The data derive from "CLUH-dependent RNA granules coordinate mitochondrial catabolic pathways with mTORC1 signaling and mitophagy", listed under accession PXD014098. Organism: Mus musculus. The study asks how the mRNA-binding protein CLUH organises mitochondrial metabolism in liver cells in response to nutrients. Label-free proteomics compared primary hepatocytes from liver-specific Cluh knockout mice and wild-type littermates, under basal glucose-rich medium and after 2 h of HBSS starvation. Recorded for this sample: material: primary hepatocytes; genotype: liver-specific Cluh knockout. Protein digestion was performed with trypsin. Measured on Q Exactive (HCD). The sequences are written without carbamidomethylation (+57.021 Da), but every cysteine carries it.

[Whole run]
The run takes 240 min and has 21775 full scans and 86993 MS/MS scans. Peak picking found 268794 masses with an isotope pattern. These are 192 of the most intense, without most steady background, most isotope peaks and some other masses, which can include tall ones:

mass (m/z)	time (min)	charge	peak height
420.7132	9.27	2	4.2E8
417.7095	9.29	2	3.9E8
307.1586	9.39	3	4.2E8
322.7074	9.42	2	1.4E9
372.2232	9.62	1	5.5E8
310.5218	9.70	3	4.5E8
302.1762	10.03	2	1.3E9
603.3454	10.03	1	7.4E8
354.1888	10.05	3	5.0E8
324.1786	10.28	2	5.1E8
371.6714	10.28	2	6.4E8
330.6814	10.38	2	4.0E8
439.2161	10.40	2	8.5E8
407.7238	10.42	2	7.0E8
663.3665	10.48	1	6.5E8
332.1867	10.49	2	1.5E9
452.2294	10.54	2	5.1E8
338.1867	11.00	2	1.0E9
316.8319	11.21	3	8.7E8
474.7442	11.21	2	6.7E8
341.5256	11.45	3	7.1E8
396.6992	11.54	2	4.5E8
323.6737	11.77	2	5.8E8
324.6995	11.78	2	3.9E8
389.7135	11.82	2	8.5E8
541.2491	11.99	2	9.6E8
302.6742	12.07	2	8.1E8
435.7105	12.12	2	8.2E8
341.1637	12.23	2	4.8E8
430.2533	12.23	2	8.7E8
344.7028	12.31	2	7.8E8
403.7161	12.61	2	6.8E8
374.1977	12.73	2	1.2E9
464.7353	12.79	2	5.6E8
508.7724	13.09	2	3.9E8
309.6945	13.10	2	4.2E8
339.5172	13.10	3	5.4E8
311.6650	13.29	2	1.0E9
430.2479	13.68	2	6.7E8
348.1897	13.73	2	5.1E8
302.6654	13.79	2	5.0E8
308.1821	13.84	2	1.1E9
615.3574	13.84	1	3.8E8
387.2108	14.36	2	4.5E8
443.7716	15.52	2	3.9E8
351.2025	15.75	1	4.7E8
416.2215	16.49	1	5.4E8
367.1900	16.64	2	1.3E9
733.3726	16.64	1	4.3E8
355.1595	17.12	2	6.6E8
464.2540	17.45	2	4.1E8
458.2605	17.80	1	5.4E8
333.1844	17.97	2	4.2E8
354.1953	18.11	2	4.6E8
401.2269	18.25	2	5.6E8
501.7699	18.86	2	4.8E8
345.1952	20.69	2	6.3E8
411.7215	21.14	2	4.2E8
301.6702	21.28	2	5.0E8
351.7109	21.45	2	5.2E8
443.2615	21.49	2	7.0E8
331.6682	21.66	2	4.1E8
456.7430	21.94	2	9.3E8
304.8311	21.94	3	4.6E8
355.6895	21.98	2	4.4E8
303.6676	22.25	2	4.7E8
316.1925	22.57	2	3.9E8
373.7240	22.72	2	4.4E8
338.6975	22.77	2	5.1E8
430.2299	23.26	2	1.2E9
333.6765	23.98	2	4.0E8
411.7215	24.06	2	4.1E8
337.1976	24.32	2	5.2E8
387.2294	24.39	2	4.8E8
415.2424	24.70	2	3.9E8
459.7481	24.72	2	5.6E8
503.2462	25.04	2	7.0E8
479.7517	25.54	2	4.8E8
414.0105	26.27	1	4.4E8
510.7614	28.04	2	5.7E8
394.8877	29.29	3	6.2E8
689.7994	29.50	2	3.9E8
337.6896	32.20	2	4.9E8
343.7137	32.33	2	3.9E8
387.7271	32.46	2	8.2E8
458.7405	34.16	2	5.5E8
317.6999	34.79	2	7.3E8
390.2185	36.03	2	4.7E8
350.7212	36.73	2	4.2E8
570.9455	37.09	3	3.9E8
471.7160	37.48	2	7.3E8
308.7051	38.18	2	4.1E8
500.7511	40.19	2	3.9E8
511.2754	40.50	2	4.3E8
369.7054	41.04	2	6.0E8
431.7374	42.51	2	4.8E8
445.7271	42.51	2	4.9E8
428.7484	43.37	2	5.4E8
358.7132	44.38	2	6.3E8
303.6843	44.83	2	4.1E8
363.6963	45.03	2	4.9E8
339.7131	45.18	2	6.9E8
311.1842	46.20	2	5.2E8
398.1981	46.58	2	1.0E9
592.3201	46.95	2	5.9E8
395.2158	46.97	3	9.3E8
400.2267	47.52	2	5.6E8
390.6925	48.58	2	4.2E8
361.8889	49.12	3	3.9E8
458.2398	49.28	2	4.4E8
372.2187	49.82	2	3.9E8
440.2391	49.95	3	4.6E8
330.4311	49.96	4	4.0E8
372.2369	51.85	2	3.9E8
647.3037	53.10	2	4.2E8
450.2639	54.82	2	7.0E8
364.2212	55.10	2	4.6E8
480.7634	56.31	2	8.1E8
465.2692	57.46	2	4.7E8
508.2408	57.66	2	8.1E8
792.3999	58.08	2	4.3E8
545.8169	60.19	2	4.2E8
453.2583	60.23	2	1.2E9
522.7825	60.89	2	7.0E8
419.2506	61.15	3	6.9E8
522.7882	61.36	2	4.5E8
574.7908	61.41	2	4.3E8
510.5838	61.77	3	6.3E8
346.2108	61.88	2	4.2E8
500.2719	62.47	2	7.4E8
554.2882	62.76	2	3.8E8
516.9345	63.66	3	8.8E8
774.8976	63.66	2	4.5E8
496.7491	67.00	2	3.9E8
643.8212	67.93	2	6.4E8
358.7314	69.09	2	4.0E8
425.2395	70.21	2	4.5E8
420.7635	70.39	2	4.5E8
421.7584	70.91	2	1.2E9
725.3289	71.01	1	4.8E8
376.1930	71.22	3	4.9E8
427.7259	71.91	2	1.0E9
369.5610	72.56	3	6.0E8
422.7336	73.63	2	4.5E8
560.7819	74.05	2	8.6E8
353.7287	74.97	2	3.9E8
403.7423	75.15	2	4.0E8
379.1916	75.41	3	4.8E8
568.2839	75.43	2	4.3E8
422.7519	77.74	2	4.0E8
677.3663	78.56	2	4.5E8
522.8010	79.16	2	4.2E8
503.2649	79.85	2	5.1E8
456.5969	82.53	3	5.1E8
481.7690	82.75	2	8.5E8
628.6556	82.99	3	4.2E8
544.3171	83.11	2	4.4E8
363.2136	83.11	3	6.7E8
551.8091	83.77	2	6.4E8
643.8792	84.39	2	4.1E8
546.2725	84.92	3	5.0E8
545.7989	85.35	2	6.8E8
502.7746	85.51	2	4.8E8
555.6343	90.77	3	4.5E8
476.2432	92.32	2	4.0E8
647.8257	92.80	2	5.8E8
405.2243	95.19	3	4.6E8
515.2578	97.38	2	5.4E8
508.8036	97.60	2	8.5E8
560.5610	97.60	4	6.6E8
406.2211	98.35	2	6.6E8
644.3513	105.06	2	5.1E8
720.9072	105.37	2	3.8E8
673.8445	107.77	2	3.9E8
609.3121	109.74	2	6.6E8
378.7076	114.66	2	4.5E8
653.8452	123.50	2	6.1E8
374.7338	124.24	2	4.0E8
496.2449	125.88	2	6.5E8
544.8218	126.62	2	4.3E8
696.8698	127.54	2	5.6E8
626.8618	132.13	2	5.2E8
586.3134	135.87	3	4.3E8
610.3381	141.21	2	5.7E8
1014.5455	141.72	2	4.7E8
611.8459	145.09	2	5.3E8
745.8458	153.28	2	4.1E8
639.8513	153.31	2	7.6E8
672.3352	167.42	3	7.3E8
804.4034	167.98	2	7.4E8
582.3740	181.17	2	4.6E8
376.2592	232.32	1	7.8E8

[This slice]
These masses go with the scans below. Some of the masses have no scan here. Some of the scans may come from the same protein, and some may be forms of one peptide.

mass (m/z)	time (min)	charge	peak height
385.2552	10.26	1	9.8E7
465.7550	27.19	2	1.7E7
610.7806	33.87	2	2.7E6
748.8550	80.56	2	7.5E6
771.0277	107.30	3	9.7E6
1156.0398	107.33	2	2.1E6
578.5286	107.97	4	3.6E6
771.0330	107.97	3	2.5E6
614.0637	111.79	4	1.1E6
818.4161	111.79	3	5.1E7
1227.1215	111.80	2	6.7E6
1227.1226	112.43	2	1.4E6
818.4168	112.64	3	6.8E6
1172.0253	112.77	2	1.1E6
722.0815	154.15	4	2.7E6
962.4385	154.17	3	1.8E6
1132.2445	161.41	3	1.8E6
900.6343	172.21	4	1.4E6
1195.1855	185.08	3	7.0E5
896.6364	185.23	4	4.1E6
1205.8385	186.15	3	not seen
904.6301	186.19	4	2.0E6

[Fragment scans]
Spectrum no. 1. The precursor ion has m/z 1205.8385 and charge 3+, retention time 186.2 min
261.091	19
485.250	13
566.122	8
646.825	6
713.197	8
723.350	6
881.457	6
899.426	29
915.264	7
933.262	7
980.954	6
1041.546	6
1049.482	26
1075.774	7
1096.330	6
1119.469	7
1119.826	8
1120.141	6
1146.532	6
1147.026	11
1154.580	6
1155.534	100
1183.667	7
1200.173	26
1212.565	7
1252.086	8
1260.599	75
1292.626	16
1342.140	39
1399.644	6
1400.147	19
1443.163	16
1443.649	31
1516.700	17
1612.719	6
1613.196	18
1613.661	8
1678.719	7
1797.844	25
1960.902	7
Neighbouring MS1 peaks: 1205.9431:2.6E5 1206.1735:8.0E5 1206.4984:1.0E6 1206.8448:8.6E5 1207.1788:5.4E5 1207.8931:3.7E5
Peak labels:
y3 +YFR: 485.250
y8: 1041.546
y10 +HN: 1292.626
y10++: 646.825
y14: 1797.844
y14++: 899.426
y15 +Y: 1960.902
y15++: 980.954
y16++ +H: 1049.482
y18++ +PD: 1155.534
y20++ +PI: 1260.599
y21++ +Y: 1342.140
y22++ +D: 1399.644
y23++ +S: 1443.163
y24++ +F: 1516.700
b7: 933.262
b8 +Y: 1096.330
y18-H2O++: 1146.532
y18-NH3++: 1147.026
y20-NH3++: 1252.086
b5-H2O: 713.197
b7-H2O: 915.264
prec-NH3+++: 1200.173
int PIPDHY: 723.350
y22++ isotope: 1400.147
Proposed peptide: EM[Oxidation]M[Oxidation]CFSDYPIPDHYPNYMHNSQVLEYFR
ID confidence: 90%

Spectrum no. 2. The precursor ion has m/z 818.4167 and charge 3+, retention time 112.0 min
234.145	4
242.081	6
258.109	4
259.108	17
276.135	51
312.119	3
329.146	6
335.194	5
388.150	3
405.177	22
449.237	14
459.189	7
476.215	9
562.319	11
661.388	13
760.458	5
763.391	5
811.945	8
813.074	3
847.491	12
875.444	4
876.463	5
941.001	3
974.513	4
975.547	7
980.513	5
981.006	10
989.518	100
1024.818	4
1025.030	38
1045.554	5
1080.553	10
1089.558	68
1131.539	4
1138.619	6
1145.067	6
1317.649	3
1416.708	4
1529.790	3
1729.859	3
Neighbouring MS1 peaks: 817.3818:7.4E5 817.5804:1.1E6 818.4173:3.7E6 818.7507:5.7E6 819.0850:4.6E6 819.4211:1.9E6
Peak labels:
y2 +SK: 234.145
y3 +T: 335.194
y4 +N: 449.237
y5 +I: 562.319
y6 +V: 661.388
y7 +V: 760.458
y8 +S: 847.491
y9 +Q: 975.547
y10 +Y: 1138.619
y15++: 811.945
y16++ +E: 876.463
y18++ +PE: 989.518
y19++ +A: 1025.030
y20++ +E: 1089.558
b2 +FQ: 276.135
b3 +E: 405.177
b4 +A: 476.215
y18-H2O++: 980.513
y18-NH3++: 981.006
y20-H2O++: 1080.553
b2-NH3: 259.108
b3-NH3: 388.150
b4-NH3: 459.189
b21-H2O++: 1145.067
int QE: 258.109
int QEA: 329.146
Proposed peptide: FQEAPEEGRASIYQSVVINTSK
ID confidence: 99%

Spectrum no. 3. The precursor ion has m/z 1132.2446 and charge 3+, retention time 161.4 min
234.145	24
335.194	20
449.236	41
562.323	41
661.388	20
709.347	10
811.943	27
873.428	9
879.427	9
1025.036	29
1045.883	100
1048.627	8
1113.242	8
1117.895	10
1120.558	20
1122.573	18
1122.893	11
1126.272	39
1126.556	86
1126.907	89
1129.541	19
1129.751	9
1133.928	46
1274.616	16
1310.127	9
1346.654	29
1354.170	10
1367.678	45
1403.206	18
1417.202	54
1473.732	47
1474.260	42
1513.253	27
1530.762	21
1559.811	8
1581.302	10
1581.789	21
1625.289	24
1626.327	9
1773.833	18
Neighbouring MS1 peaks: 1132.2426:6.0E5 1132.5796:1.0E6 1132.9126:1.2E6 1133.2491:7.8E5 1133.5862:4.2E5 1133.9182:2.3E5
Against scan 2, this peptide measures about 941.48 Da heavier. The peaks in common include that scan's y2, y3, y4, y5, y6, y15++ and y19++. Shifted by that mass: that scan's b3 to 1346.654 (b12 here).
Peak labels:
y2 +SK: 234.145
y3 +T: 335.194
y4 +N: 449.236
y5 +I: 562.323
y6 +V: 661.388
y15++: 811.943
y19++: 1025.036
y28+++: 1045.883
b12: 1346.654
b13++ +A: 709.347
b23++: 1274.616
b25++ +SV: 1367.678
b26++ +V: 1417.202
b27++ +I: 1473.732
b28++ +N: 1530.762
b29++ +T: 1581.302
y26-H2O++: 1474.260
y28-NH3++: 1559.811
prec-NH3+++: 1126.556
Proposed peptide: SGDIGGLWRFQEAPEEGRASIYQSVVINTSK
ID confidence: 90%

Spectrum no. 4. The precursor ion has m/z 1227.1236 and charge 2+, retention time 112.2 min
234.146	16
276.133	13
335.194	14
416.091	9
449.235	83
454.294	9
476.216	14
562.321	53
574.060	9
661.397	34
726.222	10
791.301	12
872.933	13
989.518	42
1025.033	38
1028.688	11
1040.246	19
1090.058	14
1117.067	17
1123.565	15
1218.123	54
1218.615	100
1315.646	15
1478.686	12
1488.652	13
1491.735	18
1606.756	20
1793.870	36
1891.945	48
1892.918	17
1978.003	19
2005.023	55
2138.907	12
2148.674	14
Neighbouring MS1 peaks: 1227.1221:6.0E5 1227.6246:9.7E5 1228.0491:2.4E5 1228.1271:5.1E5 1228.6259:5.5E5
The same neutral mass as scan 2, in a different charge state and at about the same time. The peaks in common include scan 2's b4, y2, y3, y4, y5, y6, y18++ and y19++.
Peak labels:
y2 +SK: 234.146
y3 +T: 335.194
y4 +N: 449.235
y5 +I: 562.321
y6 +V: 661.397
y18: 1978.003
y18++: 989.518
y19++ +A: 1025.033
b2 +FQ: 276.133
b4 +EA: 476.216
b12: 1315.646
b13 +Y: 1478.686
b14 +Q: 1606.756
b17 +SVV: 1891.945
b18 +I: 2005.023
prec-H2O++: 1218.123
prec-NH3++: 1218.615
Proposed peptide: FQEAPEEGRASIYQSVVINTSK
ID confidence: 99%

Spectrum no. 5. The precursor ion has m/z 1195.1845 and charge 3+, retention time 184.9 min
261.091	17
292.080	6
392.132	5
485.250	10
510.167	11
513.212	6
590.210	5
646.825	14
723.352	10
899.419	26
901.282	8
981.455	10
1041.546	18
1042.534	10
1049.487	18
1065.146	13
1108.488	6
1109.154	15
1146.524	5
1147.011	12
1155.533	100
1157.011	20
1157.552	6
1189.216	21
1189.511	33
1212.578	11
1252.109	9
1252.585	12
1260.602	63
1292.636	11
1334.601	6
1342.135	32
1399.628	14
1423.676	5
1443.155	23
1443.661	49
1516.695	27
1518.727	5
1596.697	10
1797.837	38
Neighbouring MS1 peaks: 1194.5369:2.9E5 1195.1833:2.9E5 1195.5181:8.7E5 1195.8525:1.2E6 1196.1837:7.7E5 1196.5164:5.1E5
Compared with scan 1, this peptide measures about 31.96 Da lighter. Recurring here: that scan's y14++, y16++, y18++, y20++, y21++, y22++, y23++ and y24++. Shifted by that mass: scan 1's b7 to 901.282.
Peak labels:
y3 +YFR: 485.250
y8: 1041.546
y10 +HN: 1292.636
y10++: 646.825
y11 +M: 1423.676
y14 +PNY: 1797.837
y14++: 899.419
y16++ +HY: 1049.487
y18++ +PD: 1155.533
y20++ +PI: 1260.602
y21++ +Y: 1342.135
y22++ +D: 1399.628
y23++ +S: 1443.155
y24++ +F: 1516.695
y25++ +C: 1596.697
y26+++ +M: 1108.488
b2 +EM: 261.091
b3 +M: 392.132
b7: 901.282
y18-H2O++: 1146.524
y18-NH3++: 1147.011
prec-NH3+++: 1189.511
int MC: 292.080
int CFSD: 510.167
int PDHY: 513.212
int PIPDHY: 723.352
y23++ isotope: 1443.661
Proposed peptide: EMMCFSDYPIPDHYPNYMHNSQVLEYFR
ID confidence: 99%

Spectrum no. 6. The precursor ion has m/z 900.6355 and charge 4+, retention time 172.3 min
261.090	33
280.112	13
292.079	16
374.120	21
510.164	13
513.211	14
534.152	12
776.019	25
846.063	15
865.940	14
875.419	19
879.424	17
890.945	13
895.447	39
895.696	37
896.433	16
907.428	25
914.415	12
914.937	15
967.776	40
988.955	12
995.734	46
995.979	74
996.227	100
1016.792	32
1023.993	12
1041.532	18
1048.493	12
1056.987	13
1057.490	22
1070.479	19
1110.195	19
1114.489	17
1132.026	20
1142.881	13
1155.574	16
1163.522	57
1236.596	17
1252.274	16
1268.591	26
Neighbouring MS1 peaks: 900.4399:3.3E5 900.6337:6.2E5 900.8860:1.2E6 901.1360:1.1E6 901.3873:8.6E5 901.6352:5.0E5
Against scan 5, this peptide measures about 15.98 Da heavier. The peaks in common include that scan's b2 and y8. Shifted by that mass, divided by the ion's charge: that scan's y14++ to 907.428, y16++ to 1057.490, y18++ to 1163.522, y20++ to 1268.591.
Peak labels:
y8: 1041.532
y9 +N: 1155.574
y14++: 907.428
y15++ +Y: 988.955
y16++ +H: 1057.490
y18++ +PD: 1163.522
y18+++: 776.019
y20++ +PI: 1268.591
y20+++: 846.063
y23+++ +SDY: 967.776
y24+++ +F: 1016.792
b2 +EM: 261.090
y14-CH4SO++: 875.419
y16-H2O++: 1048.493
y20-CH4SO++: 1236.596
b3-H2O: 374.120
b4-H2O: 534.152
int CFSD: 510.164
int PDHY: 513.211
Proposed peptide: EMMCFSDYPIPDHYPNYM[Oxidation]HNSQVLEYFR
ID confidence: 90%

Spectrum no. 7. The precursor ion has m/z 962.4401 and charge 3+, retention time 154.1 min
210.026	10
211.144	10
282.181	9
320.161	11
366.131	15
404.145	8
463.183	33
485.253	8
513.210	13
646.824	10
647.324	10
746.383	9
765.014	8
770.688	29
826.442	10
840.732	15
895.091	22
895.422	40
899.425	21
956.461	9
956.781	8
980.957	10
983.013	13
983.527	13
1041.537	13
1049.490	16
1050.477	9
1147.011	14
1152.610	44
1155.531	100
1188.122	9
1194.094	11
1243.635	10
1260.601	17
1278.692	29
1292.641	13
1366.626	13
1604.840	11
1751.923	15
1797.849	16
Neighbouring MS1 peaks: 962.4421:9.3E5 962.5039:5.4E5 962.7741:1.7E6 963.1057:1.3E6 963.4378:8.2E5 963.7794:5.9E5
Compared with scan 5, the neutral mass is about 698.23 Da lighter. Recurring here: that scan's y8, y10, y10++, y14, y14++, y16++, y18++ and y20++.
Peak labels:
y3 +YFR: 485.253
y6 +VLE: 826.442
y8 +SQ: 1041.537
y10 +HN: 1292.641
y10++: 646.824
y14: 1797.849
y14++: 899.425
y15++ +Y: 980.957
y16++ +H: 1049.490
y18++ +PD: 1155.531
y20++ +PI: 1260.601
y20+++: 840.732
y21+++ +Y: 895.091
b3 +SDY: 366.131
b4 +P: 463.183
y18-NH3++: 1147.011
int PI: 211.144
int PDHY: 513.210
y10++ isotope: 647.324
y21+++ isotope: 895.422
Proposed peptide: SDYPIPDHYPNYMHNSQVLEYFR
ID confidence: 90%

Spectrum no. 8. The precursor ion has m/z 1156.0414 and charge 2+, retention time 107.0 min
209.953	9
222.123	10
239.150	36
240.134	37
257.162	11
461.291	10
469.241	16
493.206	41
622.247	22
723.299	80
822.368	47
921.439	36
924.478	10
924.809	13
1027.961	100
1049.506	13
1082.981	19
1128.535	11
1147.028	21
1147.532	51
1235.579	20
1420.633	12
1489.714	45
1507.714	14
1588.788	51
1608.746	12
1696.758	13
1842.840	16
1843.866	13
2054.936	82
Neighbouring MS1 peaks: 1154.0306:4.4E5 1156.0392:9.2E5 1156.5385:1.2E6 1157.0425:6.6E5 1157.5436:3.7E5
Peak labels:
y4: 493.206
y5 +E: 622.247
y6 +T: 723.299
y7 +V: 822.368
y8 +V: 921.439
y9 +Q: 1049.506
y10 +W: 1235.579
y12 +GQ: 1420.633
y13 +S: 1507.714
y14 +T: 1608.746
y16 +FS: 1842.840
y18 +PD: 2054.936
y18++: 1027.961
b2 +KQ: 257.162
b4 +PD: 469.241
b13: 1489.714
b14 +V: 1588.788
b19++: 1082.981
b2-H2O: 239.150
b2-NH3: 240.134
prec-H2O++: 1147.028
prec-NH3++: 1147.532
Proposed peptide: KQPDFSTSGQWQVVTECEGK
ID confidence: 99%

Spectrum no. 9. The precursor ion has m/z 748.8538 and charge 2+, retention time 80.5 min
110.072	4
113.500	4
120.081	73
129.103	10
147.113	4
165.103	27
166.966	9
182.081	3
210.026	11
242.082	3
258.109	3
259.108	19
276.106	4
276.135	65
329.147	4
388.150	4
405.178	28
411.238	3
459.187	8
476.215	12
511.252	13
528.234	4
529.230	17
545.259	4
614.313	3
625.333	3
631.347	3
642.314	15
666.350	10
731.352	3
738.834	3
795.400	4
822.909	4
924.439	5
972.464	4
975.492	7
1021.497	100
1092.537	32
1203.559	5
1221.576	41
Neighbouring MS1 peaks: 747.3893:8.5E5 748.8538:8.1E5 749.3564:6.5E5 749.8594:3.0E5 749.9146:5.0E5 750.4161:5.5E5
Compared with scan 2, the neutral mass is about 956.54 Da lighter. Recurring here: that scan's b2, b3 and b4. Moved by the same mass, divided by the ion's charge: that scan's y10 to 182.081 (y1 here), y18++ to 511.252 (y9++ here).
Peak labels:
y1 +Y: 182.081
y7: 795.400
y8 +E: 924.439
y9 +P: 1021.497
y9++: 511.252
y10 +A: 1092.537
y11 +E: 1221.576
b2 +FQ: 276.135
b3 +E: 405.178
b4 +A: 476.215
y11-H2O: 1203.559
b2-NH3: 259.108
b3-NH3: 388.150
b4-NH3: 459.187
int QE: 258.109
int QEA: 329.147
imm. F: 120.081
Proposed peptide: FQEAPEEGRASIY
ID confidence: 99%

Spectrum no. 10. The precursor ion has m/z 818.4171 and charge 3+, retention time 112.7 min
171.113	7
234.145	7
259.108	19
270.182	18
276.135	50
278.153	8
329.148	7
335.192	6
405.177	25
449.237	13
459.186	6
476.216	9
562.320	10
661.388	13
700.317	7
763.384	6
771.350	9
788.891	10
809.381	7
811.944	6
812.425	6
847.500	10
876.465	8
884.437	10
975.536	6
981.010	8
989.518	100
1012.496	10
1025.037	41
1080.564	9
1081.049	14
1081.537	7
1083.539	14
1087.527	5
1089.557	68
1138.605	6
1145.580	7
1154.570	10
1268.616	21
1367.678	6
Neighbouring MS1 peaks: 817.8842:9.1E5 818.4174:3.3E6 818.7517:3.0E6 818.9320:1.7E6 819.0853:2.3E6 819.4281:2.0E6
Same precursor as scan 2. Shared peaks include that scan's y5, y6, y10, y15++, y16++, y18++, y19++ and y20++.
Peak labels:
y2 +SK: 234.145
y3 +T: 335.192
y4 +N: 449.237
y5 +I: 562.320
y6 +V: 661.388
y10: 1138.605
y15++: 811.944
y16++ +E: 876.465
y18++ +PE: 989.518
y19++ +A: 1025.037
y20++ +E: 1089.557
b2 +FQ: 276.135
b3 +E: 405.177
b4 +A: 476.216
y18-NH3++: 981.010
y20-NH3++: 1081.049
b2-NH3: 259.108
b4-NH3: 459.186
int QEA: 329.148
Proposed peptide: FQEAPEEGRASIYQSVVINTSK
ID confidence: 99%

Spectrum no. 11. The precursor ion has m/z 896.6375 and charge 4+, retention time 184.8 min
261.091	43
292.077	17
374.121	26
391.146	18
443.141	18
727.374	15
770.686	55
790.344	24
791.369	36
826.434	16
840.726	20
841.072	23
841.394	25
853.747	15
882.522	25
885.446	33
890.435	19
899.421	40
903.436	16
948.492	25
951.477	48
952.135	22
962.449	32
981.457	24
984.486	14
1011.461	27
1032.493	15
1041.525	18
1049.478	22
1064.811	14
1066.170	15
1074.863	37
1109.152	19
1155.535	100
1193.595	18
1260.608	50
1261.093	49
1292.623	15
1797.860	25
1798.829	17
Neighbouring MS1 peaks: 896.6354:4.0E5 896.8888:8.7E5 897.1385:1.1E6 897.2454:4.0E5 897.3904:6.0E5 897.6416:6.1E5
The same neutral mass as scan 5, at another charge and at about the same time. Shared peaks include that scan's b2, y8, y10, y14, y14++, y16++, y18++ and y20++.
Peak labels:
y5: 727.374
y6 +V: 826.434
y8 +SQ: 1041.525
y10 +HN: 1292.623
y14: 1797.860
y14++: 899.421
y16++ +HY: 1049.478
y18++ +PD: 1155.535
y18+++: 770.686
y20++ +PI: 1260.608
y20+++: 840.726
y23+++ +SDY: 962.449
y24+++ +F: 1011.461
y25+++ +C: 1064.811
b2 +EM: 261.091
b3-H2O: 374.121
int MC: 292.077
Proposed peptide: EMMCFSDYPIPDHYPNYMHNSQVLEYFR
ID confidence: 90%

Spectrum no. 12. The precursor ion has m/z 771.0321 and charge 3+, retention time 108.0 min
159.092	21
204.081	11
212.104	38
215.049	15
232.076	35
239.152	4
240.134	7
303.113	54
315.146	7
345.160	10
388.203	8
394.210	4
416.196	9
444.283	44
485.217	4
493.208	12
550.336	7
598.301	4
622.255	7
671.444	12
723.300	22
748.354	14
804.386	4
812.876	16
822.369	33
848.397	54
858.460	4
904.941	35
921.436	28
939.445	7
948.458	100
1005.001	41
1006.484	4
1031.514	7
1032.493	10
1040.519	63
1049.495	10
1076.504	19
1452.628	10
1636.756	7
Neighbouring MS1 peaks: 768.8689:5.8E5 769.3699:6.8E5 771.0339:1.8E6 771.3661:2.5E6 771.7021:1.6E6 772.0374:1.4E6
The same neutral mass as scan 8, in a different charge state. The peaks in common include scan 8's y4, y5, y6, y7, y8 and y9.
Peak labels:
y4: 493.208
y5 +E: 622.255
y6 +T: 723.300
y7 +V: 822.369
y8 +V: 921.436
y9 +Q: 1049.495
y15++: 848.397
b7: 804.386
b10 +SGQ: 1076.504
y5-NH3++: 303.113
b2-H2O: 239.152
b2-NH3: 240.134
b5-H2O: 598.301
int QW: 315.146
imm. W: 159.092
Proposed peptide: KQPDFSTSGQWQVVTECEGK
ID confidence: 90%

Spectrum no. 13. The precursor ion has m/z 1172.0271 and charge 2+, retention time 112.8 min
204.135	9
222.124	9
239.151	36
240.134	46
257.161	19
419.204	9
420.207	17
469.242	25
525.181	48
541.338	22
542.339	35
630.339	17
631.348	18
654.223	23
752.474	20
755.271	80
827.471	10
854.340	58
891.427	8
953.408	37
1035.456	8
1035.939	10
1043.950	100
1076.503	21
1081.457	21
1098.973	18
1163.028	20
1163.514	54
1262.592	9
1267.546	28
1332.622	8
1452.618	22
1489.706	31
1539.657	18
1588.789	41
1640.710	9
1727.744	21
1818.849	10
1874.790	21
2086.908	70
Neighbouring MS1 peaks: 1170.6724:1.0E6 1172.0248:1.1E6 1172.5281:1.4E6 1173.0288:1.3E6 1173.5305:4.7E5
Peak labels: none made
Proposed peptide: not identified

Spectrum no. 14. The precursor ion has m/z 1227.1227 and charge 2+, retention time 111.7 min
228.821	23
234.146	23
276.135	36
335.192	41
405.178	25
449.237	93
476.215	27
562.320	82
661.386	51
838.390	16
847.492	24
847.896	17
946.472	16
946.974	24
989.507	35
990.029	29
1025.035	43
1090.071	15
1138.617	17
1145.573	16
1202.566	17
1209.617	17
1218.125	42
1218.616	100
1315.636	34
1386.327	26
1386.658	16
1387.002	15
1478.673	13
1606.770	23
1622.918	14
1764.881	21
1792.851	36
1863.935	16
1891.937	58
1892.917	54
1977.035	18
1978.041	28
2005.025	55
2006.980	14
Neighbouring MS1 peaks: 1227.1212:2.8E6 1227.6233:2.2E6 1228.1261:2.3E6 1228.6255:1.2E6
Same neutral mass as scan 10, in a different charge state. Recurring here: scan 10's y2, y3, y4, y5, y6, y10, y18++ and y19++.
Peak labels:
y2 +SK: 234.146
y3 +T: 335.192
y4 +N: 449.237
y5 +I: 562.320
y6 +V: 661.386
y8 +SV: 847.492
y10 +YQ: 1138.617
y15: 1622.918
y18 +PEE: 1978.041
y18++: 989.507
y19++ +A: 1025.035
b2 +FQ: 276.135
b3 +E: 405.178
b4 +A: 476.215
b11: 1202.566
b12 +I: 1315.636
b13 +Y: 1478.673
b14 +Q: 1606.770
b16 +SV: 1792.851
b17 +V: 1891.937
b17++: 946.472
b18 +I: 2005.025
y17-NH3: 1863.935
b15-H2O++: 838.390
b21-NH3++: 1145.573
prec-H2O++: 1218.125
prec-NH3++: 1218.616
b17++ isotope: 946.974
Proposed peptide: FQEAPEEGRASIYQSVVINTSK
ID confidence: 99%

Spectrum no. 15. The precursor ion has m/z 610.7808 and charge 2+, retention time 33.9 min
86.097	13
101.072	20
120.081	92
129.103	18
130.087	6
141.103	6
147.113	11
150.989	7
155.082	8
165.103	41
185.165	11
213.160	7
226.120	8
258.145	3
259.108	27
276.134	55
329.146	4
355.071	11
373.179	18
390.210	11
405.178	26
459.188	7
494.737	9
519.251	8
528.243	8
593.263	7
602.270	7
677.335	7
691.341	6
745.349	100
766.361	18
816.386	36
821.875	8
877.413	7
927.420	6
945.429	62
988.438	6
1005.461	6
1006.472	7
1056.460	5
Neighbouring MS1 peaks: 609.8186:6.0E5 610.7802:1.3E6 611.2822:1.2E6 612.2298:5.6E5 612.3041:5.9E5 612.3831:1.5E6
Relative to scan 9, the neutral mass is about 276.15 Da lighter. Shared peaks include that scan's b2 and b3. Shifted by that mass, divided by the ion's charge: that scan's y7 to 519.251 (y5 here), y9 to 745.349 (y7 here), y9++ to 373.179 (y7++ here), y10 to 816.386 (y8 here), y11 to 945.429 (y9 here).
Peak labels:
y4: 390.210
y5 +E: 519.251
y7 +PE: 745.349
y7++: 373.179
y8 +A: 816.386
y9 +E: 945.429
b2 +FQ: 276.134
b3 +E: 405.178
y9-H2O: 927.420
y10-NH3: 1056.460
y10-H2O++: 528.243
b2-NH3: 259.108
b4-NH3: 459.188
prec-NH3++: 602.270
int QEA: 329.146
imm. Q: 101.072
imm. F: 120.081
Proposed peptide: FQEAPEEGRAS
ID confidence: 99%

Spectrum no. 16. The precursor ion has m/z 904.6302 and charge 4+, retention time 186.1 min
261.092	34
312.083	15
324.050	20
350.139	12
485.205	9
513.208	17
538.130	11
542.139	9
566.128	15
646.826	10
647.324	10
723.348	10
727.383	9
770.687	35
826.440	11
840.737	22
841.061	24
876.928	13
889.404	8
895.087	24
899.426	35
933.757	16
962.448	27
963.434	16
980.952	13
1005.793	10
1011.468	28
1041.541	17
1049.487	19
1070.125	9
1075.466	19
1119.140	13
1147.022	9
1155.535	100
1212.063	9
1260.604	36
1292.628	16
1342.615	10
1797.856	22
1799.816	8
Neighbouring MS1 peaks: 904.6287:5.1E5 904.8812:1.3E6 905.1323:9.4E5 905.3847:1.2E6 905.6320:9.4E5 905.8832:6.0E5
The same neutral mass as scan 1, in a different charge state and at about the same time. Shared peaks include scan 1's y10, y10++, y14, y14++, y15++, y16++, y18++ and y20++.
Peak labels:
y5: 727.383
y6 +V: 826.440
y8 +SQ: 1041.541
y10 +HN: 1292.628
y10++: 646.826
y14: 1797.856
y14++: 899.426
y15++ +Y: 980.952
y16++ +H: 1049.487
y18++ +PD: 1155.535
y18+++: 770.687
y19++ +I: 1212.063
y20++ +P: 1260.604
y20+++: 840.737
y21+++ +Y: 895.087
y23+++ +SD: 962.448
y24+++ +F: 1011.468
y18-NH3++: 1147.022
int FSD: 350.139
int PDHY: 513.208
int PIPDHY: 723.348
y10++ isotope: 647.324
Proposed peptide: EM[Oxidation]M[Oxidation]CFSDYPIPDHYPNYMHNSQVLEYFR
ID confidence: 90%

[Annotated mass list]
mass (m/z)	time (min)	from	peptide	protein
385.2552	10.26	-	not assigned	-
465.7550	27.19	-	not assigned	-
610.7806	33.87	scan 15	FQEAPEEGRAS	Fmo5
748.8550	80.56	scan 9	FQEAPEEGRASIY	Fmo5
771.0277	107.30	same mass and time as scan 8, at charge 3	KQPDFSTSGQWQVVTECEGK	Fmo5
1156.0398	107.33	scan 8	KQPDFSTSGQWQVVTECEGK	Fmo5
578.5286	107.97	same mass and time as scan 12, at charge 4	KQPDFSTSGQWQVVTECEGK	Fmo5
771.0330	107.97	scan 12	KQPDFSTSGQWQVVTECEGK	Fmo5
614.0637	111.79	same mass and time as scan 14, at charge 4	FQEAPEEGRASIYQSVVINTSK	Fmo5
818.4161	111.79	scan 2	FQEAPEEGRASIYQSVVINTSK	Fmo5
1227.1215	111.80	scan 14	FQEAPEEGRASIYQSVVINTSK	Fmo5
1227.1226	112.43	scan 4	FQEAPEEGRASIYQSVVINTSK	Fmo5
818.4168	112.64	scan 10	FQEAPEEGRASIYQSVVINTSK	Fmo5
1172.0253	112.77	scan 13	not assigned	-
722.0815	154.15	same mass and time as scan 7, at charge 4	SDYPIPDHYPNYMHNSQVLEYFR	Fmo5
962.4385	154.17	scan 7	SDYPIPDHYPNYMHNSQVLEYFR	Fmo5
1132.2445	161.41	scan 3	SGDIGGLWRFQEAPEEGRASIYQSVVINTSK	Fmo5
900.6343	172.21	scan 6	EMMCFSDYPIPDHYPNYM[Oxidation]HNSQVLEYFR	Fmo5
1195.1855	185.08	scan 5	EMMCFSDYPIPDHYPNYMHNSQVLEYFR	Fmo5
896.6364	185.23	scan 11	EMMCFSDYPIPDHYPNYMHNSQVLEYFR	Fmo5
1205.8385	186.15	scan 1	EM[Oxidation]M[Oxidation]CFSDYPIPDHYPNYMHNSQVLEYFR	Fmo5
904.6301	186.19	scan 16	EM[Oxidation]M[Oxidation]CFSDYPIPDHYPNYMHNSQVLEYFR	Fmo5

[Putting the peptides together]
- Scans 1, 2, 3, 4, 5, 6, 7, 8, 9, 10, 11, 12, 14, 15 and 16: 7 peptides of Flavin-containing monooxygenase 5 (Fmo5, P97872). These scans cover residues 35-93 and 116-135 of its 533 residues.